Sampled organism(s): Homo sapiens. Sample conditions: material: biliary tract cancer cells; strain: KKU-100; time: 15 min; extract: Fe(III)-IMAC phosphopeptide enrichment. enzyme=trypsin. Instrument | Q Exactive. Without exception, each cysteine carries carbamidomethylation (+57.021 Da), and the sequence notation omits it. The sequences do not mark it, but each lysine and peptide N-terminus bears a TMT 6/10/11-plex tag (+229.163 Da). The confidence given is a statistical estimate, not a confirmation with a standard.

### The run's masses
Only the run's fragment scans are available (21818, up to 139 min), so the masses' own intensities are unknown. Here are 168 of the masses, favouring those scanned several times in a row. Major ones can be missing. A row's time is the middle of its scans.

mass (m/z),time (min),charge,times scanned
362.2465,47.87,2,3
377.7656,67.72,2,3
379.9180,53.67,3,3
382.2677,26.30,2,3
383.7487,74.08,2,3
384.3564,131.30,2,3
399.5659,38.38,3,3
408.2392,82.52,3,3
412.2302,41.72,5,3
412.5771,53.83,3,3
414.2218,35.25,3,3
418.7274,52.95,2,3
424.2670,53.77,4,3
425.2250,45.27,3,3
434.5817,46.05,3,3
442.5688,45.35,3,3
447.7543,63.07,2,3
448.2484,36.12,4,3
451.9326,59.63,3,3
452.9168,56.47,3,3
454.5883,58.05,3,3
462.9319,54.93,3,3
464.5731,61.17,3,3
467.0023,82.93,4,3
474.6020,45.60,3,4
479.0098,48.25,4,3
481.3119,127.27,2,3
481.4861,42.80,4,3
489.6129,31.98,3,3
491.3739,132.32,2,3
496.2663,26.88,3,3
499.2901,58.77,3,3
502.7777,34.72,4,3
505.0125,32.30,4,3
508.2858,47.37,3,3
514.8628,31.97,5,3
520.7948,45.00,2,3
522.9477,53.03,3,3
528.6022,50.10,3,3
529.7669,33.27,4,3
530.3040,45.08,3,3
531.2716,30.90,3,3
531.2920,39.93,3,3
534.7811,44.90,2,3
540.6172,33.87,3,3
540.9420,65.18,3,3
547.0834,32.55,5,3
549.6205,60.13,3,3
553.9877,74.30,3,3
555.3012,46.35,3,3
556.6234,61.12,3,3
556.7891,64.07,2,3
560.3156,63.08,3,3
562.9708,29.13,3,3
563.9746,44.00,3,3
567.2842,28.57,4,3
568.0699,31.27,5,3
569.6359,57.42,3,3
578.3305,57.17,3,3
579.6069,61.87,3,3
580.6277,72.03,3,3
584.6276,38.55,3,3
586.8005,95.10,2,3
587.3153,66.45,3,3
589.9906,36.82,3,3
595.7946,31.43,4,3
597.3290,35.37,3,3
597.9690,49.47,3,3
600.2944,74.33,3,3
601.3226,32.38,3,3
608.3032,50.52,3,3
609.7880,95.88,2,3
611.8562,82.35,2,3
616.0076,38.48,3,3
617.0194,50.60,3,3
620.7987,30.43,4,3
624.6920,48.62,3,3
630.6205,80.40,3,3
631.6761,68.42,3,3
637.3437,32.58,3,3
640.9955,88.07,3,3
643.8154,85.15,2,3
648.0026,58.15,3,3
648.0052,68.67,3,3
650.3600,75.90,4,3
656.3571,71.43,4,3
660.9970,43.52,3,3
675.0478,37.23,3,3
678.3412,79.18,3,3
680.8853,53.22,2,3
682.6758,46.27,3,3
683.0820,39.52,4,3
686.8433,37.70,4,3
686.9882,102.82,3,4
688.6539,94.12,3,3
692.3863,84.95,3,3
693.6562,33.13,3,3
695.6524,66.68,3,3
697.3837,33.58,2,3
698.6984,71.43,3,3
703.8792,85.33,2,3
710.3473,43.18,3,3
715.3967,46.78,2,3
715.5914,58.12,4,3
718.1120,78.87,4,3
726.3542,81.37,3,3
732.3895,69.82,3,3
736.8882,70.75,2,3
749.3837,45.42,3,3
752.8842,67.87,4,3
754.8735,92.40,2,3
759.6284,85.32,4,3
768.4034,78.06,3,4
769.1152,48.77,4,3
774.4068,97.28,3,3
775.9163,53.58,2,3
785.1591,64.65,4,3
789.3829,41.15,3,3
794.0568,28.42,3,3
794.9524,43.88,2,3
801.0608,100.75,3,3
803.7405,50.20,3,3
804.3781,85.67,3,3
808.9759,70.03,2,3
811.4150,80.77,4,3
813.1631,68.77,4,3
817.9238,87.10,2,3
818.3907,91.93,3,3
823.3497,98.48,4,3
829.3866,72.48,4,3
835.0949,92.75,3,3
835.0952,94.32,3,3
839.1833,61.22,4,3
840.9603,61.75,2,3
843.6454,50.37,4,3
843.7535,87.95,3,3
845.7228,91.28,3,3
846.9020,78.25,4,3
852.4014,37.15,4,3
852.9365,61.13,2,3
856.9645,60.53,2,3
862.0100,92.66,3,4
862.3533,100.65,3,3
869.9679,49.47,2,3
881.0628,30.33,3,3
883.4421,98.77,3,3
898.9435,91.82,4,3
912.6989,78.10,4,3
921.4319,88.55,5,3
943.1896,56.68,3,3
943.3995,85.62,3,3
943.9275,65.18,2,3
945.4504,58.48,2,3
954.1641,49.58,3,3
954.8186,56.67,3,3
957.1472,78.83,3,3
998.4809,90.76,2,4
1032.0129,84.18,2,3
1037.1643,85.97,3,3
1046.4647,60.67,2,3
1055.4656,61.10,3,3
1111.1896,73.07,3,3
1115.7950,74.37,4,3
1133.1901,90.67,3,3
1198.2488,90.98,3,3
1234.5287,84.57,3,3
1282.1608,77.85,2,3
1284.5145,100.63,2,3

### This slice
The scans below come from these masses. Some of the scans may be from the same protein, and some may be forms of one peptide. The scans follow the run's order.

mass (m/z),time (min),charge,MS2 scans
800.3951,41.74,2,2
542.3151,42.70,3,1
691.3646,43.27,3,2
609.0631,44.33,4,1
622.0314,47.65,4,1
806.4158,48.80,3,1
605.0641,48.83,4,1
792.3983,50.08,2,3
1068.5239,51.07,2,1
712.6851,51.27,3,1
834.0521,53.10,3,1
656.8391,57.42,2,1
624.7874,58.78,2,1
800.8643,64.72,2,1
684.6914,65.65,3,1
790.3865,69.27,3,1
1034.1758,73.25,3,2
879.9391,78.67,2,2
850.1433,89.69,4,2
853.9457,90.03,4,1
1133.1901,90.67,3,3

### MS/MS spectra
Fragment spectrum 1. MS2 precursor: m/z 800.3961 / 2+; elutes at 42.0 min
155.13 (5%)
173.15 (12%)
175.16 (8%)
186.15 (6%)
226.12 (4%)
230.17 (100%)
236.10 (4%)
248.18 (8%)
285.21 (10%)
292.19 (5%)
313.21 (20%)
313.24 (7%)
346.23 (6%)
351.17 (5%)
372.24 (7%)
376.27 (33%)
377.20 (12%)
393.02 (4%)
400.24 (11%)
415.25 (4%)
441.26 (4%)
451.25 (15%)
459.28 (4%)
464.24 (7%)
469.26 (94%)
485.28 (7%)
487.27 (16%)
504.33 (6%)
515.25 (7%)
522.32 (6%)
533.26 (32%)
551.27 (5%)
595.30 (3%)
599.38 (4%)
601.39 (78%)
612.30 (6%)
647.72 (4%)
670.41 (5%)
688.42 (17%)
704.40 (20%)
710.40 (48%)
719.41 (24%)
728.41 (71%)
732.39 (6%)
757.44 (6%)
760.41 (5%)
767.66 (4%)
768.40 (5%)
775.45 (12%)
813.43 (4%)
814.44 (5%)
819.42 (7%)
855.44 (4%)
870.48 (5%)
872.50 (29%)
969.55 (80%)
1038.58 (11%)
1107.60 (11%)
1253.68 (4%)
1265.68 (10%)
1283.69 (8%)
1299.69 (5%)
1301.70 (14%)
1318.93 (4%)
Assigned peaks:
376.27,y1
504.33,y2
601.39,y3
688.42,y4
775.45,y5
872.50,y6
969.55,y7
485.28,y7(2+)
612.30,y9(2+)
377.20,b1
464.24,b2
670.41,y4-H2O
757.44,y5-H2O
1038.58,y8-H3PO4
400.24,b2-CH4SO
533.26,b3-H3PO4
768.40,p-CH4SO(2+)
230.17,whole tag
Top candidate: M[Oxidation]SS[Phospho]PPSSPQK (confidence 99%)
Source protein: Fibronectin type-III domain-containing protein 3A (FNDC3A, Q9Y2H6)

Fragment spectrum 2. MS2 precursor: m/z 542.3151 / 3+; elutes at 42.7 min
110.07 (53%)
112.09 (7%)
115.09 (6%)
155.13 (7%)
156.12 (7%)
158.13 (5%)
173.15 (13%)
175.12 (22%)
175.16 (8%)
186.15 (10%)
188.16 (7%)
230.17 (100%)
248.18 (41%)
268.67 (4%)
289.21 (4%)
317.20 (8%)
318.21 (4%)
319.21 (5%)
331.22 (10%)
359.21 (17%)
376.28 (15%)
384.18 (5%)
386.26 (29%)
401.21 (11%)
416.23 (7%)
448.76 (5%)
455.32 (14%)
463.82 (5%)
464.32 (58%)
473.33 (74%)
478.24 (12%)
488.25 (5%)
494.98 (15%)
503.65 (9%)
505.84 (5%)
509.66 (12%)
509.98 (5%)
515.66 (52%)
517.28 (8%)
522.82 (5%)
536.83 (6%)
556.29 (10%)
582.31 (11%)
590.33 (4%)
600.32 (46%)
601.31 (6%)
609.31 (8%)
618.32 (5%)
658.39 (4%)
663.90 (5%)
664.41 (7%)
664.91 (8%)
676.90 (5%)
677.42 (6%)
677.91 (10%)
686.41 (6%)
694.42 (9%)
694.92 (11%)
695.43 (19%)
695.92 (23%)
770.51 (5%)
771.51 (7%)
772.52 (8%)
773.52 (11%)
Assigned peaks:
376.28,y1
473.33,y2
464.32,y4(2+)
359.21,b1
416.23,b2
517.28,b3
455.32,y2-H2O
505.84,y5-H3PO4(2+)
600.32,b4-H3PO4
331.22,a1
509.66,p-H3PO4(3+)
230.17,whole tag
Top candidate: EGTT[Phospho]PKPK (confidence 98%)
Source protein: Large ribosomal subunit protein eL37 (RPL37, P61927)

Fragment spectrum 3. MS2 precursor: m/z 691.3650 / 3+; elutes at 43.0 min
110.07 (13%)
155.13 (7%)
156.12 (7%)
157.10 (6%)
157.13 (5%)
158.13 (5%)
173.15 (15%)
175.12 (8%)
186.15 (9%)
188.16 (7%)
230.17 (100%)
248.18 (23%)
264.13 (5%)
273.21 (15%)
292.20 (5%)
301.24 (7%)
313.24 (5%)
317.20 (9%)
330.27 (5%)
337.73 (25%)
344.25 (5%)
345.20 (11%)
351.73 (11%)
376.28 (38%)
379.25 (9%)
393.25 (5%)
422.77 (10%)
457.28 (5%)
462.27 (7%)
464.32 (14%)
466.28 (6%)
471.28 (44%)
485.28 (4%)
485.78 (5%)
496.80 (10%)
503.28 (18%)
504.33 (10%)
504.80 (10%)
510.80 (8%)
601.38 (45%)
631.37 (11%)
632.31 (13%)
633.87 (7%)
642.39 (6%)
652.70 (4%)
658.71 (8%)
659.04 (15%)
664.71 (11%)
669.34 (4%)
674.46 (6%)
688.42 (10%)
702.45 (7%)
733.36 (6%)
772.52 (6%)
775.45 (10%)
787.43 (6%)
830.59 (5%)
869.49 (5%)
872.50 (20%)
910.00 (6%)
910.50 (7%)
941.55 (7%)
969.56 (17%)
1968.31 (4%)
Compared with scan 1, the neutral mass is about 472.30 Da heavier. Recurring here: scan 1's y1, y2, y3, y4, y5, y6, y7 and y7(2+).
Assigned peaks:
376.28,y1
504.33,y2
601.38,y3
688.42,y4
775.45,y5
872.50,y6
969.56,y7
485.28,y7(2+)
345.20,b1
702.45,b2
351.73,b2(2+)
503.28,b5-H3PO4(2+)
317.20,a1
674.46,a2
658.71,p-H3PO4(3+)
230.17,whole tag
485.78,y7(2+) M+1
659.04,p-H3PO4(3+) M+1
Top candidate: DKM[Oxidation]SS[Phospho]PPSSPQK (confidence 75%); alternatively DKM[Oxidation]S[Phospho]SPPSSPQK (confidence 20%)
Positional isomers that this scan does not fully resolve.
Source protein: Fibronectin type-III domain-containing protein 3A (FNDC3A, Q9Y2H6)

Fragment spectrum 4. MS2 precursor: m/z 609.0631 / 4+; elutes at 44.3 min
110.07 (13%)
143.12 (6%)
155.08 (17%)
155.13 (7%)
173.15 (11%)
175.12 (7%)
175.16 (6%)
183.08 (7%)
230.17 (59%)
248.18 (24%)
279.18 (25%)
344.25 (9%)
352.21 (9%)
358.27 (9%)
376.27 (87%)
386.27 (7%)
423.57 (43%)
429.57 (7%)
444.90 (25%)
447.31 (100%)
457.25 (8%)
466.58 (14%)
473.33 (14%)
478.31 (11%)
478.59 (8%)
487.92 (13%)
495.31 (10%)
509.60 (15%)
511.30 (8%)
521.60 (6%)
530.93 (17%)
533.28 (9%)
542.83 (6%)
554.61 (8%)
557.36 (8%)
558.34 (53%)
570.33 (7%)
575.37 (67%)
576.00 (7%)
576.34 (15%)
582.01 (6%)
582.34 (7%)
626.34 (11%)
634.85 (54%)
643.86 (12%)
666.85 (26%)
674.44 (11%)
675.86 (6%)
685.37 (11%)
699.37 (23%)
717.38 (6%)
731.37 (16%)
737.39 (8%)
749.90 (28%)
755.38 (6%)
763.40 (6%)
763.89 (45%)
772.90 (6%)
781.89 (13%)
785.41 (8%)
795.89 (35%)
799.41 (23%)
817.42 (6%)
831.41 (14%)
Assigned peaks:
376.27,y1
447.31,y2
575.37,y3
674.44,y4
386.27,b1
557.36,y3-H2O
558.34,y3-NH3
666.85,b7-H3PO4(2+)
731.37,b8-H3PO4(2+)
795.89,b9-H3PO4(2+)
831.41,b10-H3PO4(2+)
230.17,whole tag
Top candidate: RKM[Oxidation]EES[Phospho]DEEAVQAK (confidence 99%)
Source protein: Lysine-specific demethylase 2A (KDM2A, Q9Y2K7)

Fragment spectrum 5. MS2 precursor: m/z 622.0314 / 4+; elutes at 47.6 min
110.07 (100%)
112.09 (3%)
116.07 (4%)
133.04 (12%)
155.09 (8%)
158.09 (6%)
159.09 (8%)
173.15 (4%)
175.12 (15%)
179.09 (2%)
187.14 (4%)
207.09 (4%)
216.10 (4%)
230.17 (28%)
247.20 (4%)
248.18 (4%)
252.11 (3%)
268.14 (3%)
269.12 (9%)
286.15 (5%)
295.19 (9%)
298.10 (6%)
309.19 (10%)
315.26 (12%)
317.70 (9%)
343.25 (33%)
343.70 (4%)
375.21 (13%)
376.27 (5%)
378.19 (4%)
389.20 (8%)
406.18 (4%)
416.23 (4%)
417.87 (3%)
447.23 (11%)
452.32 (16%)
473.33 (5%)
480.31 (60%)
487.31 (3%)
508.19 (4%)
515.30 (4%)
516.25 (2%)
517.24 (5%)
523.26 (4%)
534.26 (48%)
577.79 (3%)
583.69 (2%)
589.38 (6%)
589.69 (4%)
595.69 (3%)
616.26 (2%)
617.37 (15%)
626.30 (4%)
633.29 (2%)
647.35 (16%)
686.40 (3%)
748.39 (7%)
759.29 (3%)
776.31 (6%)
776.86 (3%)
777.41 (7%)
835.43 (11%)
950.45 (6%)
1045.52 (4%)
Assigned peaks:
175.12,y1
447.23,y4
534.26,y5
647.35,y6
748.39,y7
835.43,y8
950.45,y9
343.25,b1
480.31,b2
617.37,b3
309.19,b3(2+)
777.41,b4
389.20,b4(2+)
1045.52,b7
523.26,b7(2+)
158.09,y1-NH3
286.15,y2-NH3
516.25,y5-H2O
517.24,y5-NH3
626.30,b9-H3PO4(2+)
776.86,b11-H3PO4(2+)
315.26,a1
452.32,a2
589.38,a3
216.10,int(SQ)
252.11,int(NH)
269.12,int(PGN)
298.10,int(HC)
406.18,int(PGNH)
110.07,immonium H
112.09,immonium R-NH3
133.04,immonium C(cam)
159.09,immonium W
230.17,whole tag
Top candidate: LHHCPGNHS[Phospho]WDSTISGSQR (confidence 99%)
Source protein: Receptor-interacting serine/threonine-protein kinase 2 (RIPK2, O43353)

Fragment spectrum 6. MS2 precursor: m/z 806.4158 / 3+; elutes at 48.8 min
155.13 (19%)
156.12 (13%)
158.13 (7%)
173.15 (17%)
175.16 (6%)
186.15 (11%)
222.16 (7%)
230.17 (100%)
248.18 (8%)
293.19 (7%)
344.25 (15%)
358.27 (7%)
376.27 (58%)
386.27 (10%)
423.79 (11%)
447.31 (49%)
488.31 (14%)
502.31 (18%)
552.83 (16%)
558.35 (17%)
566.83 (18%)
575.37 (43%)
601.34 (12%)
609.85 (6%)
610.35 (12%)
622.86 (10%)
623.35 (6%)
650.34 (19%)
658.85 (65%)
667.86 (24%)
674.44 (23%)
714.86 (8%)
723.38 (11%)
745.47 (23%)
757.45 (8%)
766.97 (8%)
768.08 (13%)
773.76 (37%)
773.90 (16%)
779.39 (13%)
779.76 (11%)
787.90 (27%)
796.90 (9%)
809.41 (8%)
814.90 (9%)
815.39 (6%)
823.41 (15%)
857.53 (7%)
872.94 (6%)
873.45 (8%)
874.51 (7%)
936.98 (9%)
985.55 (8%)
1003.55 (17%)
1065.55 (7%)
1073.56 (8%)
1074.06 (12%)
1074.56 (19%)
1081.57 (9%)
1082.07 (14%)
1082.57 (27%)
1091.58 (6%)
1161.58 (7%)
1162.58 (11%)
Against scan 4, the neutral mass is about 16.00 Da lighter. The peaks in common include that scan's b1, y1, y2, y3 and y4.
Assigned peaks:
376.27,y1
447.31,y2
575.37,y3
674.44,y4
745.47,y5
874.51,y6
1003.55,y7
386.27,b1
502.31,b4(2+)
566.83,b5(2+)
558.35,y3-NH3
985.55,y7-H2O
601.34,b6-H3PO4(2+)
658.85,b7-H3PO4(2+)
723.38,b8-H3PO4(2+)
787.90,b9-H3PO4(2+)
823.41,b10-H3PO4(2+)
872.94,b11-H3PO4(2+)
936.98,b12-H3PO4(2+)
773.76,p-H3PO4(3+)
230.17,whole tag
873.45,b11-H3PO4(2+) M+1
Top candidate: RKMEES[Phospho]DEEAVQAK (confidence 99%)
Source protein: Lysine-specific demethylase 2A (KDM2A, Q9Y2K7)

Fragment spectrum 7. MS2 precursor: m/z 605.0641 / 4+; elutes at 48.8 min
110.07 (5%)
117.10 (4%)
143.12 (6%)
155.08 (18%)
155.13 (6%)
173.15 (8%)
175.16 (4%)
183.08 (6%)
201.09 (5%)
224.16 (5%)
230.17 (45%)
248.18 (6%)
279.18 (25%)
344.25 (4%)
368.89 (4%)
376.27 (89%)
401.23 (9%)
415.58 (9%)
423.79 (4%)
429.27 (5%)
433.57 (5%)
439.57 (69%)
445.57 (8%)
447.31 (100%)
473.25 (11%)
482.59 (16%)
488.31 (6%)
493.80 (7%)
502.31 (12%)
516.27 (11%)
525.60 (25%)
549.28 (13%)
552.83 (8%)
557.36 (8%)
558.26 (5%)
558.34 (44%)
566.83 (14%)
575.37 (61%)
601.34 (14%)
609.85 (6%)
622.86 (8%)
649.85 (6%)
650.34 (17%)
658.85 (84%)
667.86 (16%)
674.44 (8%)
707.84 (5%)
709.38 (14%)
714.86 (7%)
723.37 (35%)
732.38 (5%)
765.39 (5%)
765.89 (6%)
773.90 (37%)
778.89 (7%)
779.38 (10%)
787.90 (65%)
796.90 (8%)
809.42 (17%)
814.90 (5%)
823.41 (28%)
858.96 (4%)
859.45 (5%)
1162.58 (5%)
Same neutral mass as scan 6, at another charge and at about the same time. Shared peaks include scan 6's b4(2+), b5(2+), y1, y2, y3 and y4.
Assigned peaks:
376.27,y1
447.31,y2
224.16,y2(2+)
575.37,y3
674.44,y4
502.31,b4(2+)
566.83,b5(2+)
707.84,b7(2+)
558.26,b9(3+)
557.36,y3-H2O
558.34,y3-NH3
429.27,b3-NH3(2+)
493.80,b4-NH3(2+)
601.34,b6-H3PO4(2+)
658.85,b7-H3PO4(2+)
723.37,b8-H3PO4(2+)
787.90,b9-H3PO4(2+)
823.41,b10-H3PO4(2+)
183.08,int(EA-H2O)
201.09,int(EA)
230.17,whole tag
Top candidate: RKMEES[Phospho]DEEAVQAK (confidence 99%)
Source protein: Lysine-specific demethylase 2A (KDM2A, Q9Y2K7)

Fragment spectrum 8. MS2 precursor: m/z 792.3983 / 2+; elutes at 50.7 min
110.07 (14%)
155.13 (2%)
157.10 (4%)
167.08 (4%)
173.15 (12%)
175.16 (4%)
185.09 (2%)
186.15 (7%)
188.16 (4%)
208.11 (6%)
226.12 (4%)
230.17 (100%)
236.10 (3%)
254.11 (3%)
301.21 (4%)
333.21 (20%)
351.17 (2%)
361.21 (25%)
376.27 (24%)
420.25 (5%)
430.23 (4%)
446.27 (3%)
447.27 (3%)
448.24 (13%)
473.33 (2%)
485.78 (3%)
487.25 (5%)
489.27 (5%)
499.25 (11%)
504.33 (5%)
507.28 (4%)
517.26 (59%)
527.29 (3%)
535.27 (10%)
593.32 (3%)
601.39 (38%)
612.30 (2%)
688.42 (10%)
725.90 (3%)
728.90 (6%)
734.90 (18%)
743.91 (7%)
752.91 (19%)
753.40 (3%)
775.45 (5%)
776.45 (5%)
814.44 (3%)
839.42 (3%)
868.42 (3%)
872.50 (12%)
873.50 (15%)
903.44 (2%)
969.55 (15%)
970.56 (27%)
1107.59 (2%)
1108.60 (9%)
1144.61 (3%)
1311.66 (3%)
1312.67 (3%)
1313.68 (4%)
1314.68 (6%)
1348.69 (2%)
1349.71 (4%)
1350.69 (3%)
Against scan 1, this peptide measures about 16.00 Da lighter. Shared peaks include scan 1's y1, y2, y3, y4, y5, y6, y7 and y9(2+). Moved by the same mass: scan 1's b1 to 361.21, b2 to 448.24.
Assigned peaks:
376.27,y1
504.33,y2
601.39,y3
688.42,y4
775.45,y5
872.50,y6
969.55,y7
612.30,y9(2+)
361.21,b1
448.24,b2
430.23,b2-H2O
517.26,b3-H3PO4
333.21,a1
420.25,a2
230.17,whole tag
Top candidate: MSS[Phospho]PPSSPQK (confidence 99%)
Source protein: Fibronectin type-III domain-containing protein 3A (FNDC3A, Q9Y2H6)

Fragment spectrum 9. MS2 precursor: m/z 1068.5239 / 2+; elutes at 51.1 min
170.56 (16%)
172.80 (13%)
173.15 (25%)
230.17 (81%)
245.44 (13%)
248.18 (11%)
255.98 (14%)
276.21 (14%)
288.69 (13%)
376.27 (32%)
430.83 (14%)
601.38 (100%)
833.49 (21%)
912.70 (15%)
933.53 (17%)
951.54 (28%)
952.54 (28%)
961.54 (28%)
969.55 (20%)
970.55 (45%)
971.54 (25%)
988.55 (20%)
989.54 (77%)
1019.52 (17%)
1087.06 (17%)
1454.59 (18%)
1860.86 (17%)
Assigned peaks:
376.27,y1
601.38,y3
833.49,b3
951.54,y7-H3PO4
989.54,b5-H3PO4
1019.52,p-H3PO4(2+)
230.17,whole tag
952.54,y7-H3PO4 M+1
Top candidate: DKMSS[Phospho]PPSS[Phospho]PQK (confidence 70%); alternatively DKMSS[Phospho]PPS[Phospho]SPQK (confidence 10%)
Positional isomers that this scan does not fully resolve.
Source protein: Fibronectin type-III domain-containing protein 3A (FNDC3A, Q9Y2H6), if the peptide is right

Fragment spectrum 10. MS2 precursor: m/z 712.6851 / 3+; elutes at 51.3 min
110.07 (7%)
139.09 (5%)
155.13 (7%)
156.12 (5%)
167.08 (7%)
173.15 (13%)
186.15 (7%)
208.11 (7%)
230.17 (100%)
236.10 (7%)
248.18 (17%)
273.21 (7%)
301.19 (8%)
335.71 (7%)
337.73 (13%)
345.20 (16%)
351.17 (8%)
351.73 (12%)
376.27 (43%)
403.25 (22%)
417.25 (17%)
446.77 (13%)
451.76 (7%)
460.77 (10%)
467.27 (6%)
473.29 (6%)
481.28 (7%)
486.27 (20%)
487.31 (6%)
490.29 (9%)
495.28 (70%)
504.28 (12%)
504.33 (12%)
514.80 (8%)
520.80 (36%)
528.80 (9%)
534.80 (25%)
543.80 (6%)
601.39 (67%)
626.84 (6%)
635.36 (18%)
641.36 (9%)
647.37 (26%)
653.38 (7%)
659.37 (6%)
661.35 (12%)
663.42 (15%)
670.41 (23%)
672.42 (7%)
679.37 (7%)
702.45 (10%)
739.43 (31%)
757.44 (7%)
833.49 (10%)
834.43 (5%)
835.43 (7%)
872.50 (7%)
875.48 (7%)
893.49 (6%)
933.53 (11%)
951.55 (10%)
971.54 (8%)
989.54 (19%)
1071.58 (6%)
Relative to scan 8, this peptide measures about 552.25 Da heavier. Recurring here: scan 8's y1, y2 and y3.
Assigned peaks:
376.27,y1
504.33,y2
601.39,y3
301.19,y3(2+)
345.20,b1
702.45,b2
351.73,b2(2+)
833.49,b3
417.25,b3(2+)
460.77,b4(2+)
487.31,y2-NH3
670.41,y4-H3PO4
335.71,y4-H3PO4(2+)
757.44,y5-H3PO4
951.55,y7-H3PO4
451.76,b4-H2O(2+)
989.54,b5-H3PO4
495.28,b5-H3PO4(2+)
543.80,b6-H3PO4(2+)
230.17,whole tag
Top candidate: DKMSS[Phospho]PPSS[Phospho]PQK (confidence 80%); alternatively DKMS[Phospho]SPPSS[Phospho]PQK (confidence 20%)
Positional isomers that this scan does not fully resolve.
Source protein: Fibronectin type-III domain-containing protein 3A (FNDC3A, Q9Y2H6)

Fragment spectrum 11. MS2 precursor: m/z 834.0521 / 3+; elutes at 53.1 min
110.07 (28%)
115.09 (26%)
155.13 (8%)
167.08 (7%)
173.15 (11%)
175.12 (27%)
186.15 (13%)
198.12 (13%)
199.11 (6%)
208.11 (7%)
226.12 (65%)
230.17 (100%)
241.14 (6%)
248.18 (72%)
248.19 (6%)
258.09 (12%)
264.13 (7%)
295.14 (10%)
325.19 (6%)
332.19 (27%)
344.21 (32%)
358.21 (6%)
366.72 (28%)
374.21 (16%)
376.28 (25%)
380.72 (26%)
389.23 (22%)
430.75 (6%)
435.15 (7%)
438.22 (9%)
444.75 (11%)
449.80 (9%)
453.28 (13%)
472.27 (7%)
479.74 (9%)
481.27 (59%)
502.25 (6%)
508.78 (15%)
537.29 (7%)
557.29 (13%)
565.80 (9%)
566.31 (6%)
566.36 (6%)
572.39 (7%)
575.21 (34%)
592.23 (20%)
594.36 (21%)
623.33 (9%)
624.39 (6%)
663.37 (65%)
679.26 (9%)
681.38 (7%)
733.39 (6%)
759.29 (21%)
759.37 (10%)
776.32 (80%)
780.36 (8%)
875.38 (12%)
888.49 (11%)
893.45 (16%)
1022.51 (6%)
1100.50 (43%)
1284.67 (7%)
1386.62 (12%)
Assigned peaks:
175.12,y1
592.23,y4
679.26,y5
776.32,y6
875.38,y7
1100.50,y9
1386.62,y13
344.21,b1
481.27,b2
241.14,b2(2+)
594.36,b3
575.21,y4-NH3
759.29,y6-NH3
663.37,b4-H3PO4
332.19,b4-H3PO4(2+)
380.72,b5-H3PO4(2+)
888.49,b6-H3PO4
444.75,b6-H3PO4(2+)
508.78,b7-H3PO4(2+)
537.29,b8-H3PO4(2+)
565.80,b9-H3PO4(2+)
453.28,a2
566.36,a3
198.12,int(PQ-CO)
199.11,int(TP)
226.12,int(PQ)
258.09,int(PC)
325.19,int(PQV)
110.07,immonium H
230.17,whole tag
Top candidate: NHLS[Phospho]PQQGGATPQVPSPCCR (confidence 99%)
Source protein: Sentrin-specific protease 3 (SENP3, Q9H4L4)

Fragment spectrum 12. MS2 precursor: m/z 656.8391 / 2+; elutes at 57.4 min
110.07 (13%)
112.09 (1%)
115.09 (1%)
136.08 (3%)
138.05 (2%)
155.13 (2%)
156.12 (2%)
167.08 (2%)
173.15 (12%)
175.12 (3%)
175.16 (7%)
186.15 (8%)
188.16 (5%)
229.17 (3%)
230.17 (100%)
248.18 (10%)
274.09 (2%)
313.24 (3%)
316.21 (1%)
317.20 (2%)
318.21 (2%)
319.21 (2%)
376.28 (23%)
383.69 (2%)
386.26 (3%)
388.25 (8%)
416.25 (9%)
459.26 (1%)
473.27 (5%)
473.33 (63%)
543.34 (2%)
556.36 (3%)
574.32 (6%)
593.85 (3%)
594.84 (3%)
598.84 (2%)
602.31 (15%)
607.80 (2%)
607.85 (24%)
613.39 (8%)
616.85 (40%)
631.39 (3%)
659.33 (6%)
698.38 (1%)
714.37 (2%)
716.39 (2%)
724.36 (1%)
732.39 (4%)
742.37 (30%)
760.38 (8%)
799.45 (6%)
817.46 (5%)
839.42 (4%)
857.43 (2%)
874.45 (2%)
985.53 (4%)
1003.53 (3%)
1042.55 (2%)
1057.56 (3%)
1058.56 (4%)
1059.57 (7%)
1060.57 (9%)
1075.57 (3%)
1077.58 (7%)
Assigned peaks:
376.28,y1
473.33,y2
416.25,b1
473.27,b2
602.31,b3
659.33,b4
556.36,y3-H3PO4
613.39,y4-H3PO4
799.45,y6-H3PO4
742.37,b5-H3PO4
839.42,b6-H3PO4
388.25,a1
574.32,a3
607.85,p-H3PO4(2+)
230.17,whole tag
Top candidate: WGEGT[Phospho]PK (confidence 99%)
Source protein: Fibronectin type-III domain-containing protein 3A (FNDC3A, Q9Y2H6)

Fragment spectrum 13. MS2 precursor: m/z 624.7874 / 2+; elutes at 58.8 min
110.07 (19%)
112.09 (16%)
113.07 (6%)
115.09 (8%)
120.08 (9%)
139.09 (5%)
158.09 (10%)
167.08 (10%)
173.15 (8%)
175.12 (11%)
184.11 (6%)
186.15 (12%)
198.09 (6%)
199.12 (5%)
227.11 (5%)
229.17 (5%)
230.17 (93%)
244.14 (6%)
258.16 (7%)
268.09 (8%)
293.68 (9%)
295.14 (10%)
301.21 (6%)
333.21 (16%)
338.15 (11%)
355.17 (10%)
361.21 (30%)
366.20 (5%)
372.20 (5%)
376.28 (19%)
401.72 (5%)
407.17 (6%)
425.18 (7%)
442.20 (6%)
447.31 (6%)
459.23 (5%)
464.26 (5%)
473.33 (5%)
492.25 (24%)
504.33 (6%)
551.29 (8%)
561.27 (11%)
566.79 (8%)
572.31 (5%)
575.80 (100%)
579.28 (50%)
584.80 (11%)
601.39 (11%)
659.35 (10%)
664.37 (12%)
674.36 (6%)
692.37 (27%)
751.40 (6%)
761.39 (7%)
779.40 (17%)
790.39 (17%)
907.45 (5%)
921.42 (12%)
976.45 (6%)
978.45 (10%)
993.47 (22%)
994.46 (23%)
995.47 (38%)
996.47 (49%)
Assigned peaks:
175.12,y1
361.21,b1
492.25,b2
579.28,b3
692.37,b4
779.40,b5
907.45,b6
158.09,y1-NH3
244.14,y2-H3PO4
372.20,y3-H3PO4
459.23,y4-H3PO4
572.31,y5-H3PO4
659.35,y6-H3PO4
790.39,y7-H3PO4
561.27,b3-H2O
674.36,b4-H2O
761.39,b5-H2O
333.21,a1
464.26,a2
551.29,a3
664.37,a4
751.40,a5
575.80,p-H3PO4(2+)
112.09,immonium R-NH3
230.17,whole tag
Top candidate: MMSLSQS[Phospho]R (confidence 99%)
Source protein: Receptor-interacting serine/threonine-protein kinase 2 (RIPK2, O43353)

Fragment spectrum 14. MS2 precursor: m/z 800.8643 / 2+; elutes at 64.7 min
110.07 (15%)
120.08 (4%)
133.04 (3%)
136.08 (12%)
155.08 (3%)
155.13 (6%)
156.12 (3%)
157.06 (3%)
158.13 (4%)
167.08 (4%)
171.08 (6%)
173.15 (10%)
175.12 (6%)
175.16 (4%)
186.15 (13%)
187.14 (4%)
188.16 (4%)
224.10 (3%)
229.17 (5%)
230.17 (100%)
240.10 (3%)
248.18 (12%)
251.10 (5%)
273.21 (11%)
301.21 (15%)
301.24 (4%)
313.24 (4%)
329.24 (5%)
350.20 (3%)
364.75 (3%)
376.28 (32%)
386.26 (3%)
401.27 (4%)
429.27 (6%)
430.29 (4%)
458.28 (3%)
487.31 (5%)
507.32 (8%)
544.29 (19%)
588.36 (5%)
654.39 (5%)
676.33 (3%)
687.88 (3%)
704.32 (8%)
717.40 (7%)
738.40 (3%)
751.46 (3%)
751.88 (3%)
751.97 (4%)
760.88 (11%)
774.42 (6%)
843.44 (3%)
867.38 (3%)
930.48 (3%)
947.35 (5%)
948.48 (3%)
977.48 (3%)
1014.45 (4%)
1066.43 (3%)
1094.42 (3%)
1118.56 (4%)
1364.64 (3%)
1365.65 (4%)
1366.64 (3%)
Assigned peaks:
376.28,y1
507.32,y2
654.39,y3
301.21,b1
429.27,b2
544.29,b3
704.32,b4
947.35,b5
1094.42,b6
273.21,a1
401.27,a2
676.33,a4
1066.43,a6
751.88,p-H3PO4(2+)
120.08,immonium F
133.04,immonium C(cam)
136.08,immonium Y
230.17,whole tag
Top candidate: AQDCY[Phospho]FMK (confidence 90%)
Source protein: Receptor-interacting serine/threonine-protein kinase 2 (RIPK2, O43353)

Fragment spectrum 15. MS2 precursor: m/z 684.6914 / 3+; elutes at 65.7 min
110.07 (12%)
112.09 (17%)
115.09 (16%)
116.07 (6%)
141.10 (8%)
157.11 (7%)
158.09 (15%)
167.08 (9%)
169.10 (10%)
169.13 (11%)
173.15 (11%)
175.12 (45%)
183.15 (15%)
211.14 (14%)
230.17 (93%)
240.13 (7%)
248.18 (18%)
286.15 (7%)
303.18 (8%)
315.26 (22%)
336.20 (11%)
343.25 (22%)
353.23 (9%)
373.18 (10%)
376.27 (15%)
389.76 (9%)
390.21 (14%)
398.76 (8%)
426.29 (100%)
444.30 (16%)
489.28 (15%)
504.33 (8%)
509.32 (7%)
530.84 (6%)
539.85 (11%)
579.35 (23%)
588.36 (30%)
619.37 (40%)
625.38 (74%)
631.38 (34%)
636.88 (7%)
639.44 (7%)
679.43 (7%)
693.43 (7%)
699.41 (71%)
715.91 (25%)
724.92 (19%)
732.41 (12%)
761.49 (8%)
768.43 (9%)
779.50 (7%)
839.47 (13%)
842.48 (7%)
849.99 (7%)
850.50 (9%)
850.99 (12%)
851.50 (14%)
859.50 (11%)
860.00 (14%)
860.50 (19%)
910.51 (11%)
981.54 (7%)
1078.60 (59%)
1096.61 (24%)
Assigned peaks:
175.12,y1
303.18,y3
390.21,y4
489.28,y5
699.41,y7
343.25,b1
157.11,y1-H2O
158.09,y1-NH3
286.15,y3-NH3
373.18,y4-NH3
768.43,y8-H3PO4
839.47,y9-H3PO4
910.51,y10-H3PO4
981.54,y11-H3PO4
1078.60,y12-H3PO4
715.91,y15-H3PO4(2+)
426.29,b2-H3PO4
389.76,b5-H3PO4(2+)
509.32,b8-H3PO4(2+)
315.26,a1
240.13,int(PAA)
353.23,int(PVR)
112.09,immonium R-NH3
230.17,whole tag
Top candidate: LT[Phospho]PVRPAAAS[Phospho]PIVSGAR (confidence 99%)
Source protein: Lysine-specific demethylase 2A (KDM2A, Q9Y2K7)

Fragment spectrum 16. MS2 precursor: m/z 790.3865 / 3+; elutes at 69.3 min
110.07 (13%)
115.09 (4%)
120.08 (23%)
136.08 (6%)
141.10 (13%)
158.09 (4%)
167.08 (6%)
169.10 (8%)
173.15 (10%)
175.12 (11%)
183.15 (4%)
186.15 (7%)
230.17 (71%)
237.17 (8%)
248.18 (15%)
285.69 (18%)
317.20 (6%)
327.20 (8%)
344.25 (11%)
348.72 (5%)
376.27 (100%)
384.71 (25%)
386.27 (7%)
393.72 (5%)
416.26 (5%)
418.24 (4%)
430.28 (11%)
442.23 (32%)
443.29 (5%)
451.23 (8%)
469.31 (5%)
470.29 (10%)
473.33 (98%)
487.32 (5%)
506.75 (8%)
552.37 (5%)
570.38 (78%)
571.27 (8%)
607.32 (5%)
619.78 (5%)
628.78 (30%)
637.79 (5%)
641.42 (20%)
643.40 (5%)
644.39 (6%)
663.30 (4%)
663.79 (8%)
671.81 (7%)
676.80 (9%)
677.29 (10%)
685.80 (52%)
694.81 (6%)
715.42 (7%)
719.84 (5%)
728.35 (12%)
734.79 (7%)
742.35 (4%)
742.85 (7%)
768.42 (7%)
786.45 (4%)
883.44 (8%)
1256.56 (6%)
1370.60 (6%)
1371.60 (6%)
Assigned peaks:
376.27,y1
473.33,y2
237.17,y2(2+)
570.38,y3
285.69,y3(2+)
641.42,y4
386.27,b1
487.32,b2
734.79,b10(2+)
552.37,y3-H2O
469.31,b2-H2O
470.29,b2-NH3
327.20,b4-H3PO4(2+)
768.42,b5-H3PO4
384.71,b5-H3PO4(2+)
883.44,b6-H3PO4
442.23,b6-H3PO4(2+)
506.75,b7-H3PO4(2+)
571.27,b8-H3PO4(2+)
1256.56,b9-H3PO4
628.78,b9-H3PO4(2+)
1370.60,b10-H3PO4
685.80,b10-H3PO4(2+)
742.35,b11-H3PO4(2+)
141.10,int(AP-CO)
169.10,int(AP)
120.08,immonium F
230.17,whole tag
742.85,b11-H3PO4(2+) M+1
1371.60,b10-H3PO4 M+1
Top candidate: RTPS[Phospho]DDEEDNLFAPPK (confidence 95%)
Source protein: WASH complex subunit 2A (WASHC2A, Q641Q2) (or a close relative)

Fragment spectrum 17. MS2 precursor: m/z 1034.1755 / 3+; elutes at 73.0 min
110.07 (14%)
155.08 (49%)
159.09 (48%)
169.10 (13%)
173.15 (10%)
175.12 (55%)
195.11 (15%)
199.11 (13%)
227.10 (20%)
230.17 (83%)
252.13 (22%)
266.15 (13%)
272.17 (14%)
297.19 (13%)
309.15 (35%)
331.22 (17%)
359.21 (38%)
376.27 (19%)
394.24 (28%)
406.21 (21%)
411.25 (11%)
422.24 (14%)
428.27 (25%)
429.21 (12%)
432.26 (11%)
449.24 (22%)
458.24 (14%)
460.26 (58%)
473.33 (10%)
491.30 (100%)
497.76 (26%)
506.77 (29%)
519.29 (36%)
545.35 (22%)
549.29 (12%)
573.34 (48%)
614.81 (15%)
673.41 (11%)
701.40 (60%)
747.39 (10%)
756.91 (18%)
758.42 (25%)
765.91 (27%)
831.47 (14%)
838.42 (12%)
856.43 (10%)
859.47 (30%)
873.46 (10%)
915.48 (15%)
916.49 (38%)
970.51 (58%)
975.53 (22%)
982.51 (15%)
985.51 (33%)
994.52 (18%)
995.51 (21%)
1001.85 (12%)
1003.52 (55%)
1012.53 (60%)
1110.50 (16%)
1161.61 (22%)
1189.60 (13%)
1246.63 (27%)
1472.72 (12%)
Assigned peaks:
175.12,y1
331.22,y2
428.27,y3
1110.50,y9
359.21,b1
460.26,b2
573.34,b3
701.40,b4
758.42,b5
859.47,b6
916.49,b7
1003.52,b8
1189.60,b9
1246.63,b10
1472.72,b12
411.25,y3-NH3
747.39,y6-H3PO4
915.48,y8-H3PO4
458.24,y8-H3PO4(2+)
1012.53,y9-H3PO4
506.77,y9-H3PO4(2+)
765.91,y15-H3PO4(2+)
985.51,b8-H2O
432.26,a2
545.35,a3
673.41,a4
831.47,a6
975.53,a8
1161.61,a9
155.08,int(GP)
169.10,int(PA)
195.11,int(PP)
199.11,int(PE-CO)
227.10,int(PE)
252.13,int(PPG)
266.15,int(PPA)
309.15,int(PGPG)
406.21,int(PPGPG)
422.24,int(PGPGI)
429.21,int(PPAY)
519.29,int(PPGPGI)
159.09,immonium W
230.17,whole tag
Top candidate: ETIQGTGSWGPEPPGPGIPPAYSS[Phospho]PRR (confidence 70%); alternatively ETIQGTGSWGPEPPGPGIPPAYS[Phospho]SPRR (confidence 30%)
Positional isomers that this scan does not fully resolve.
Source protein: Sentrin-specific protease 3 (SENP3, Q9H4L4)

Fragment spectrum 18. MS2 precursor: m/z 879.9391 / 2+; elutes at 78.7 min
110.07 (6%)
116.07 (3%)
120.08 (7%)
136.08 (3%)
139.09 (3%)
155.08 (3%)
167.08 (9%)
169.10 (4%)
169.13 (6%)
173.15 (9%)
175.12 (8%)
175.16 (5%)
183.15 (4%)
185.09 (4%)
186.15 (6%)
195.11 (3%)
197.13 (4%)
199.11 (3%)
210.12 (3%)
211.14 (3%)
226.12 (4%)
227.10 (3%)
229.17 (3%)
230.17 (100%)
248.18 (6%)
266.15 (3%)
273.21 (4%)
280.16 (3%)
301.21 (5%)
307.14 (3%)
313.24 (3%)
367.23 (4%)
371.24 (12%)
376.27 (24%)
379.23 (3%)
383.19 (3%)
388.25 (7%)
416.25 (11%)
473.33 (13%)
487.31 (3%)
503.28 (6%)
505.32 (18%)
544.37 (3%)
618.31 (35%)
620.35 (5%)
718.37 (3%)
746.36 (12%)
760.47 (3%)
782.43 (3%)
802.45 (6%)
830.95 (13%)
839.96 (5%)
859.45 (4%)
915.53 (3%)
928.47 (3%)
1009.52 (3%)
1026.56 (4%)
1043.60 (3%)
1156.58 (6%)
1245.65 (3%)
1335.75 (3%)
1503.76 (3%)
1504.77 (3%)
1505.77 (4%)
Assigned peaks:
376.27,y1
505.32,y2
620.35,y3
416.25,b1
503.28,b2
618.31,b3
746.36,b4
859.45,b5
487.31,y2-H2O
802.45,y5-H3PO4
915.53,y6-H3PO4
1043.60,y7-H3PO4
1245.65,y9-H3PO4
928.47,b6-H3PO4
1156.58,b8-H3PO4
388.25,a1
718.37,a4
830.95,p-H3PO4(2+)
230.17,whole tag
Top candidate: WSDQLS[Phospho]LDEK (confidence 99%)
Source protein: WD repeat and FYVE domain-containing protein 3 (WDFY3, Q8IZQ1)

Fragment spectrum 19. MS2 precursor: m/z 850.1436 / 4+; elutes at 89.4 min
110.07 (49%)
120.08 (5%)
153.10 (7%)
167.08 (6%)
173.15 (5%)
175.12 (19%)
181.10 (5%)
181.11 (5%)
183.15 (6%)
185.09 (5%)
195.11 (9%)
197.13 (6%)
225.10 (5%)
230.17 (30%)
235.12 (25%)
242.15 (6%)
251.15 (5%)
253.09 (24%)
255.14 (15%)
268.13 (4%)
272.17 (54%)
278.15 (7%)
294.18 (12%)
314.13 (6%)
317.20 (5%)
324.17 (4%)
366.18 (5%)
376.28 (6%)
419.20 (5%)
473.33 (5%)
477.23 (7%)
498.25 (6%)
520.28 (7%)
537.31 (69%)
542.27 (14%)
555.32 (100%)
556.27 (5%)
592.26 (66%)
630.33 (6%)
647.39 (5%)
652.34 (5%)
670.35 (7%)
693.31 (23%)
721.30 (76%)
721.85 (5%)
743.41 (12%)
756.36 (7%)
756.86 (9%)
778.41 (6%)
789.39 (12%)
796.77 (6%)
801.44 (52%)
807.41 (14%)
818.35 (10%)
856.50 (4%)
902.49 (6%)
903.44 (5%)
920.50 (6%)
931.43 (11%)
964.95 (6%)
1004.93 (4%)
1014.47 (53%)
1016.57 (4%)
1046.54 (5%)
Assigned peaks:
175.12,y1
272.17,y2
555.32,y5
670.35,y6
807.41,y7
920.50,y8
317.20,b1
477.23,b2
592.26,b3
721.30,b4
818.35,b5
931.43,b6
255.14,y2-NH3
537.31,y5-H2O
652.34,y6-H2O
789.39,y7-H2O
902.49,y8-H2O
1014.47,b7-H3PO4
721.85,b11-H3PO4(2+)
693.31,a4
903.44,a6
167.08,int(SP-H2O)
185.09,int(SP)
195.11,int(PP)
197.13,int(PV)
225.10,int(HD-CO)
235.12,int(PH)
242.15,int(LQ)
251.15,int(IH)
253.09,int(HD)
366.18,int(IHD)
110.07,immonium H
230.17,whole tag
Top candidate: SCDEPLT[Phospho]PPPHS[Phospho]PTSMLQLIHDPVSPR (confidence 70%); alternatively SCDEPLT[Phospho]PPPHSPTS[Phospho]MLQLIHDPVSPR (confidence 15%); alternatively SCDEPLT[Phospho]PPPHSPT[Phospho]SMLQLIHDPVSPR (confidence 10%)
Positional isomers that this scan does not fully resolve.
Source protein: Lysine-specific demethylase 2A (KDM2A, Q9Y2K7)

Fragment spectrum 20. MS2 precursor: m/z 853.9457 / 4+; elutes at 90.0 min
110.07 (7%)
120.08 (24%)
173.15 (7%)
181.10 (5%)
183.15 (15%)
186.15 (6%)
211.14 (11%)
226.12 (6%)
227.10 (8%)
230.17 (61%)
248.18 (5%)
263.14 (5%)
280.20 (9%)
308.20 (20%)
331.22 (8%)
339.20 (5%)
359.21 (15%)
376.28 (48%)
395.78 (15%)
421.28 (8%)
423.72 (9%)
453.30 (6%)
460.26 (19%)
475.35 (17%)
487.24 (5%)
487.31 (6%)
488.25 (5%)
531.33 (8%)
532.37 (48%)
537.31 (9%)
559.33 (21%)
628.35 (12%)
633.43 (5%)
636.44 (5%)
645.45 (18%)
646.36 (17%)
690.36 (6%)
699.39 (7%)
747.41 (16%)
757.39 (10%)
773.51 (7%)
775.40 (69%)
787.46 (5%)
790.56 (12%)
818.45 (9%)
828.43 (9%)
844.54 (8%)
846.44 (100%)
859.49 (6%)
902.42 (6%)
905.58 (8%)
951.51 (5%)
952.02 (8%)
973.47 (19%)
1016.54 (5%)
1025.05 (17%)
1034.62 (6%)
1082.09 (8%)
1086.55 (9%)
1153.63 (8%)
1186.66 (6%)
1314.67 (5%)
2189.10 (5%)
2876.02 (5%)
Assigned peaks:
376.28,y1
475.35,y2
532.37,y3
645.45,y4
773.51,y5
844.54,y6
859.49,y11(2+)
359.21,b1
460.26,b2
559.33,b3
646.36,b4
775.40,b5
846.44,b6
1153.63,b9
951.51,y13-H3PO4(2+)
1025.05,y14-H3PO4(2+)
1186.66,y17-H3PO4(2+)
628.35,b4-H2O
757.39,b5-H2O
828.43,b6-H2O
331.22,a1
531.33,a3
747.41,a5
818.45,a6
183.15,int(PL-CO)
211.14,int(PL)
308.20,int(PPL)
421.28,int(PPLL)
487.31,int(EK)
120.08,immonium F
230.17,whole tag
952.02,y13-H3PO4(2+) M+1
Top candidate: ETVSEAPPLLFS[Phospho]DEEEKEAQLGVK (confidence 99%)
Source protein: WASH complex subunit 2A (WASHC2A, Q641Q2) (or a close relative)

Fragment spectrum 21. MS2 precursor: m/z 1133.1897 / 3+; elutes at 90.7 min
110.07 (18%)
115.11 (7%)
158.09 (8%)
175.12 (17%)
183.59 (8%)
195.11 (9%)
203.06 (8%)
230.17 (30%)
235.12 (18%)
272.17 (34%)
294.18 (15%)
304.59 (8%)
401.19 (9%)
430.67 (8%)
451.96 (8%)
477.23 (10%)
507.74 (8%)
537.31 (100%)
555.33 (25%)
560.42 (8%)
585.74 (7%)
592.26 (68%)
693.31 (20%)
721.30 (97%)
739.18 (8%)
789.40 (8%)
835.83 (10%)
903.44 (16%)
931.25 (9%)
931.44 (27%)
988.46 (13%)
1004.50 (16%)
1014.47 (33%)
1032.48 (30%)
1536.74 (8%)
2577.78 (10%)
Assigned peaks:
175.12,y1
272.17,y2
477.23,b2
592.26,b3
721.30,b4
931.44,b6
1032.48,b7
158.09,y1-NH3
537.31,y5-H3PO4
789.40,y7-H3PO4
1014.47,b7-H2O
693.31,a4
903.44,a6
195.11,int(PP)
235.12,int(PH)
110.07,immonium H
230.17,whole tag
Top candidate: SCDEPLTPPPHS[Phospho]PTSMLQLIHDPVS[Phospho]PR (confidence 60%); alternatively SCDEPLTPPPHSPTS[Phospho]MLQLIHDPVS[Phospho]PR (confidence 15%); alternatively SCDEPLTPPPHSPT[Phospho]SMLQLIHDPVS[Phospho]PR (confidence 10%)
Positional isomers that this scan does not fully resolve.
Source protein: Lysine-specific demethylase 2A (KDM2A, Q9Y2K7)

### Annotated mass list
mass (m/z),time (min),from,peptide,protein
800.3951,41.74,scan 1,M[Oxidation]SS[Phospho]PPSSPQK,FNDC3A
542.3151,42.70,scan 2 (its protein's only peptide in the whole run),EGTT[Phospho]PKPK,RPL37 (rests on one peptide)
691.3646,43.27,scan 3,DKM[Oxidation]SS[Phospho]PPSSPQK (site uncertain),FNDC3A
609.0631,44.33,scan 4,RKM[Oxidation]EES[Phospho]DEEAVQAK,KDM2A
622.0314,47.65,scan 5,LHHCPGNHS[Phospho]WDSTISGSQR,RIPK2
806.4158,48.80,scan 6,RKMEES[Phospho]DEEAVQAK,KDM2A
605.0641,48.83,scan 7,RKMEES[Phospho]DEEAVQAK,KDM2A
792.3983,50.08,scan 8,MSS[Phospho]PPSSPQK,FNDC3A
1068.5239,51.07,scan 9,DKMSS[Phospho]PPSS[Phospho]PQK (uncertain),"FNDC3A, if the peptide is right"
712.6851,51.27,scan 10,DKMSS[Phospho]PPSS[Phospho]PQK (site uncertain),FNDC3A
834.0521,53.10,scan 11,NHLS[Phospho]PQQGGATPQVPSPCCR,SENP3
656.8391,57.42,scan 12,WGEGT[Phospho]PK,FNDC3A
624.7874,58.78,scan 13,MMSLSQS[Phospho]R,RIPK2
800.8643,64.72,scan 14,AQDCY[Phospho]FMK,RIPK2
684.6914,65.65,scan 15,LT[Phospho]PVRPAAAS[Phospho]PIVSGAR,KDM2A
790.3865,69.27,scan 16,RTPS[Phospho]DDEEDNLFAPPK,WASHC2A (or a close relative)
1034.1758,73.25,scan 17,ETIQGTGSWGPEPPGPGIPPAYSS[Phospho]PRR (site uncertain),SENP3
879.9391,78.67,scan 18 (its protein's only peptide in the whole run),WSDQLS[Phospho]LDEK,WDFY3 (rests on one peptide)
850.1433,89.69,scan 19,SCDEPLT[Phospho]PPPHS[Phospho]PTSMLQLIHDPVSPR (site uncertain),KDM2A
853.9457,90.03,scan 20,ETVSEAPPLLFS[Phospho]DEEEKEAQLGVK,WASHC2A (or a close relative)
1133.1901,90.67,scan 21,SCDEPLTPPPHS[Phospho]PTSMLQLIHDPVS[Phospho]PR (site uncertain),KDM2A

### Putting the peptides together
- Scans 1, 3, 8, 10 and 12: 3 peptides of Fibronectin type-III domain-containing protein 3A (FNDC3A, Q9Y2H6). These scans cover residues 199-210 and 971-977 of its 1198 residues. Scan 9 may belong here too.
- Scans 4, 6, 7, 15, 19 and 21: 3 peptides of Lysine-specific demethylase 2A (KDM2A, Q9Y2K7). These scans cover residues 549-565, 687-700 and 707-733 of its 1162 residues.
- Scans 5, 13 and 14: 3 peptides of Receptor-interacting serine/threonine-protein kinase 2 (RIPK2, O43353). These scans cover residues 172-179 and 377-403 of its 540 residues.
- Scans 11 and 17: 2 peptides of Sentrin-specific protease 3 (SENP3, Q9H4L4). These scans cover residues 3-29 and 166-185 of its 574 residues.
- Scans 16 and 20: 2 peptides of WASH complex subunit 2A (WASHC2A, Q641Q2). These scans cover residues 330-345 and 717-740 of its 1341 residues. Each could also come from a close relative.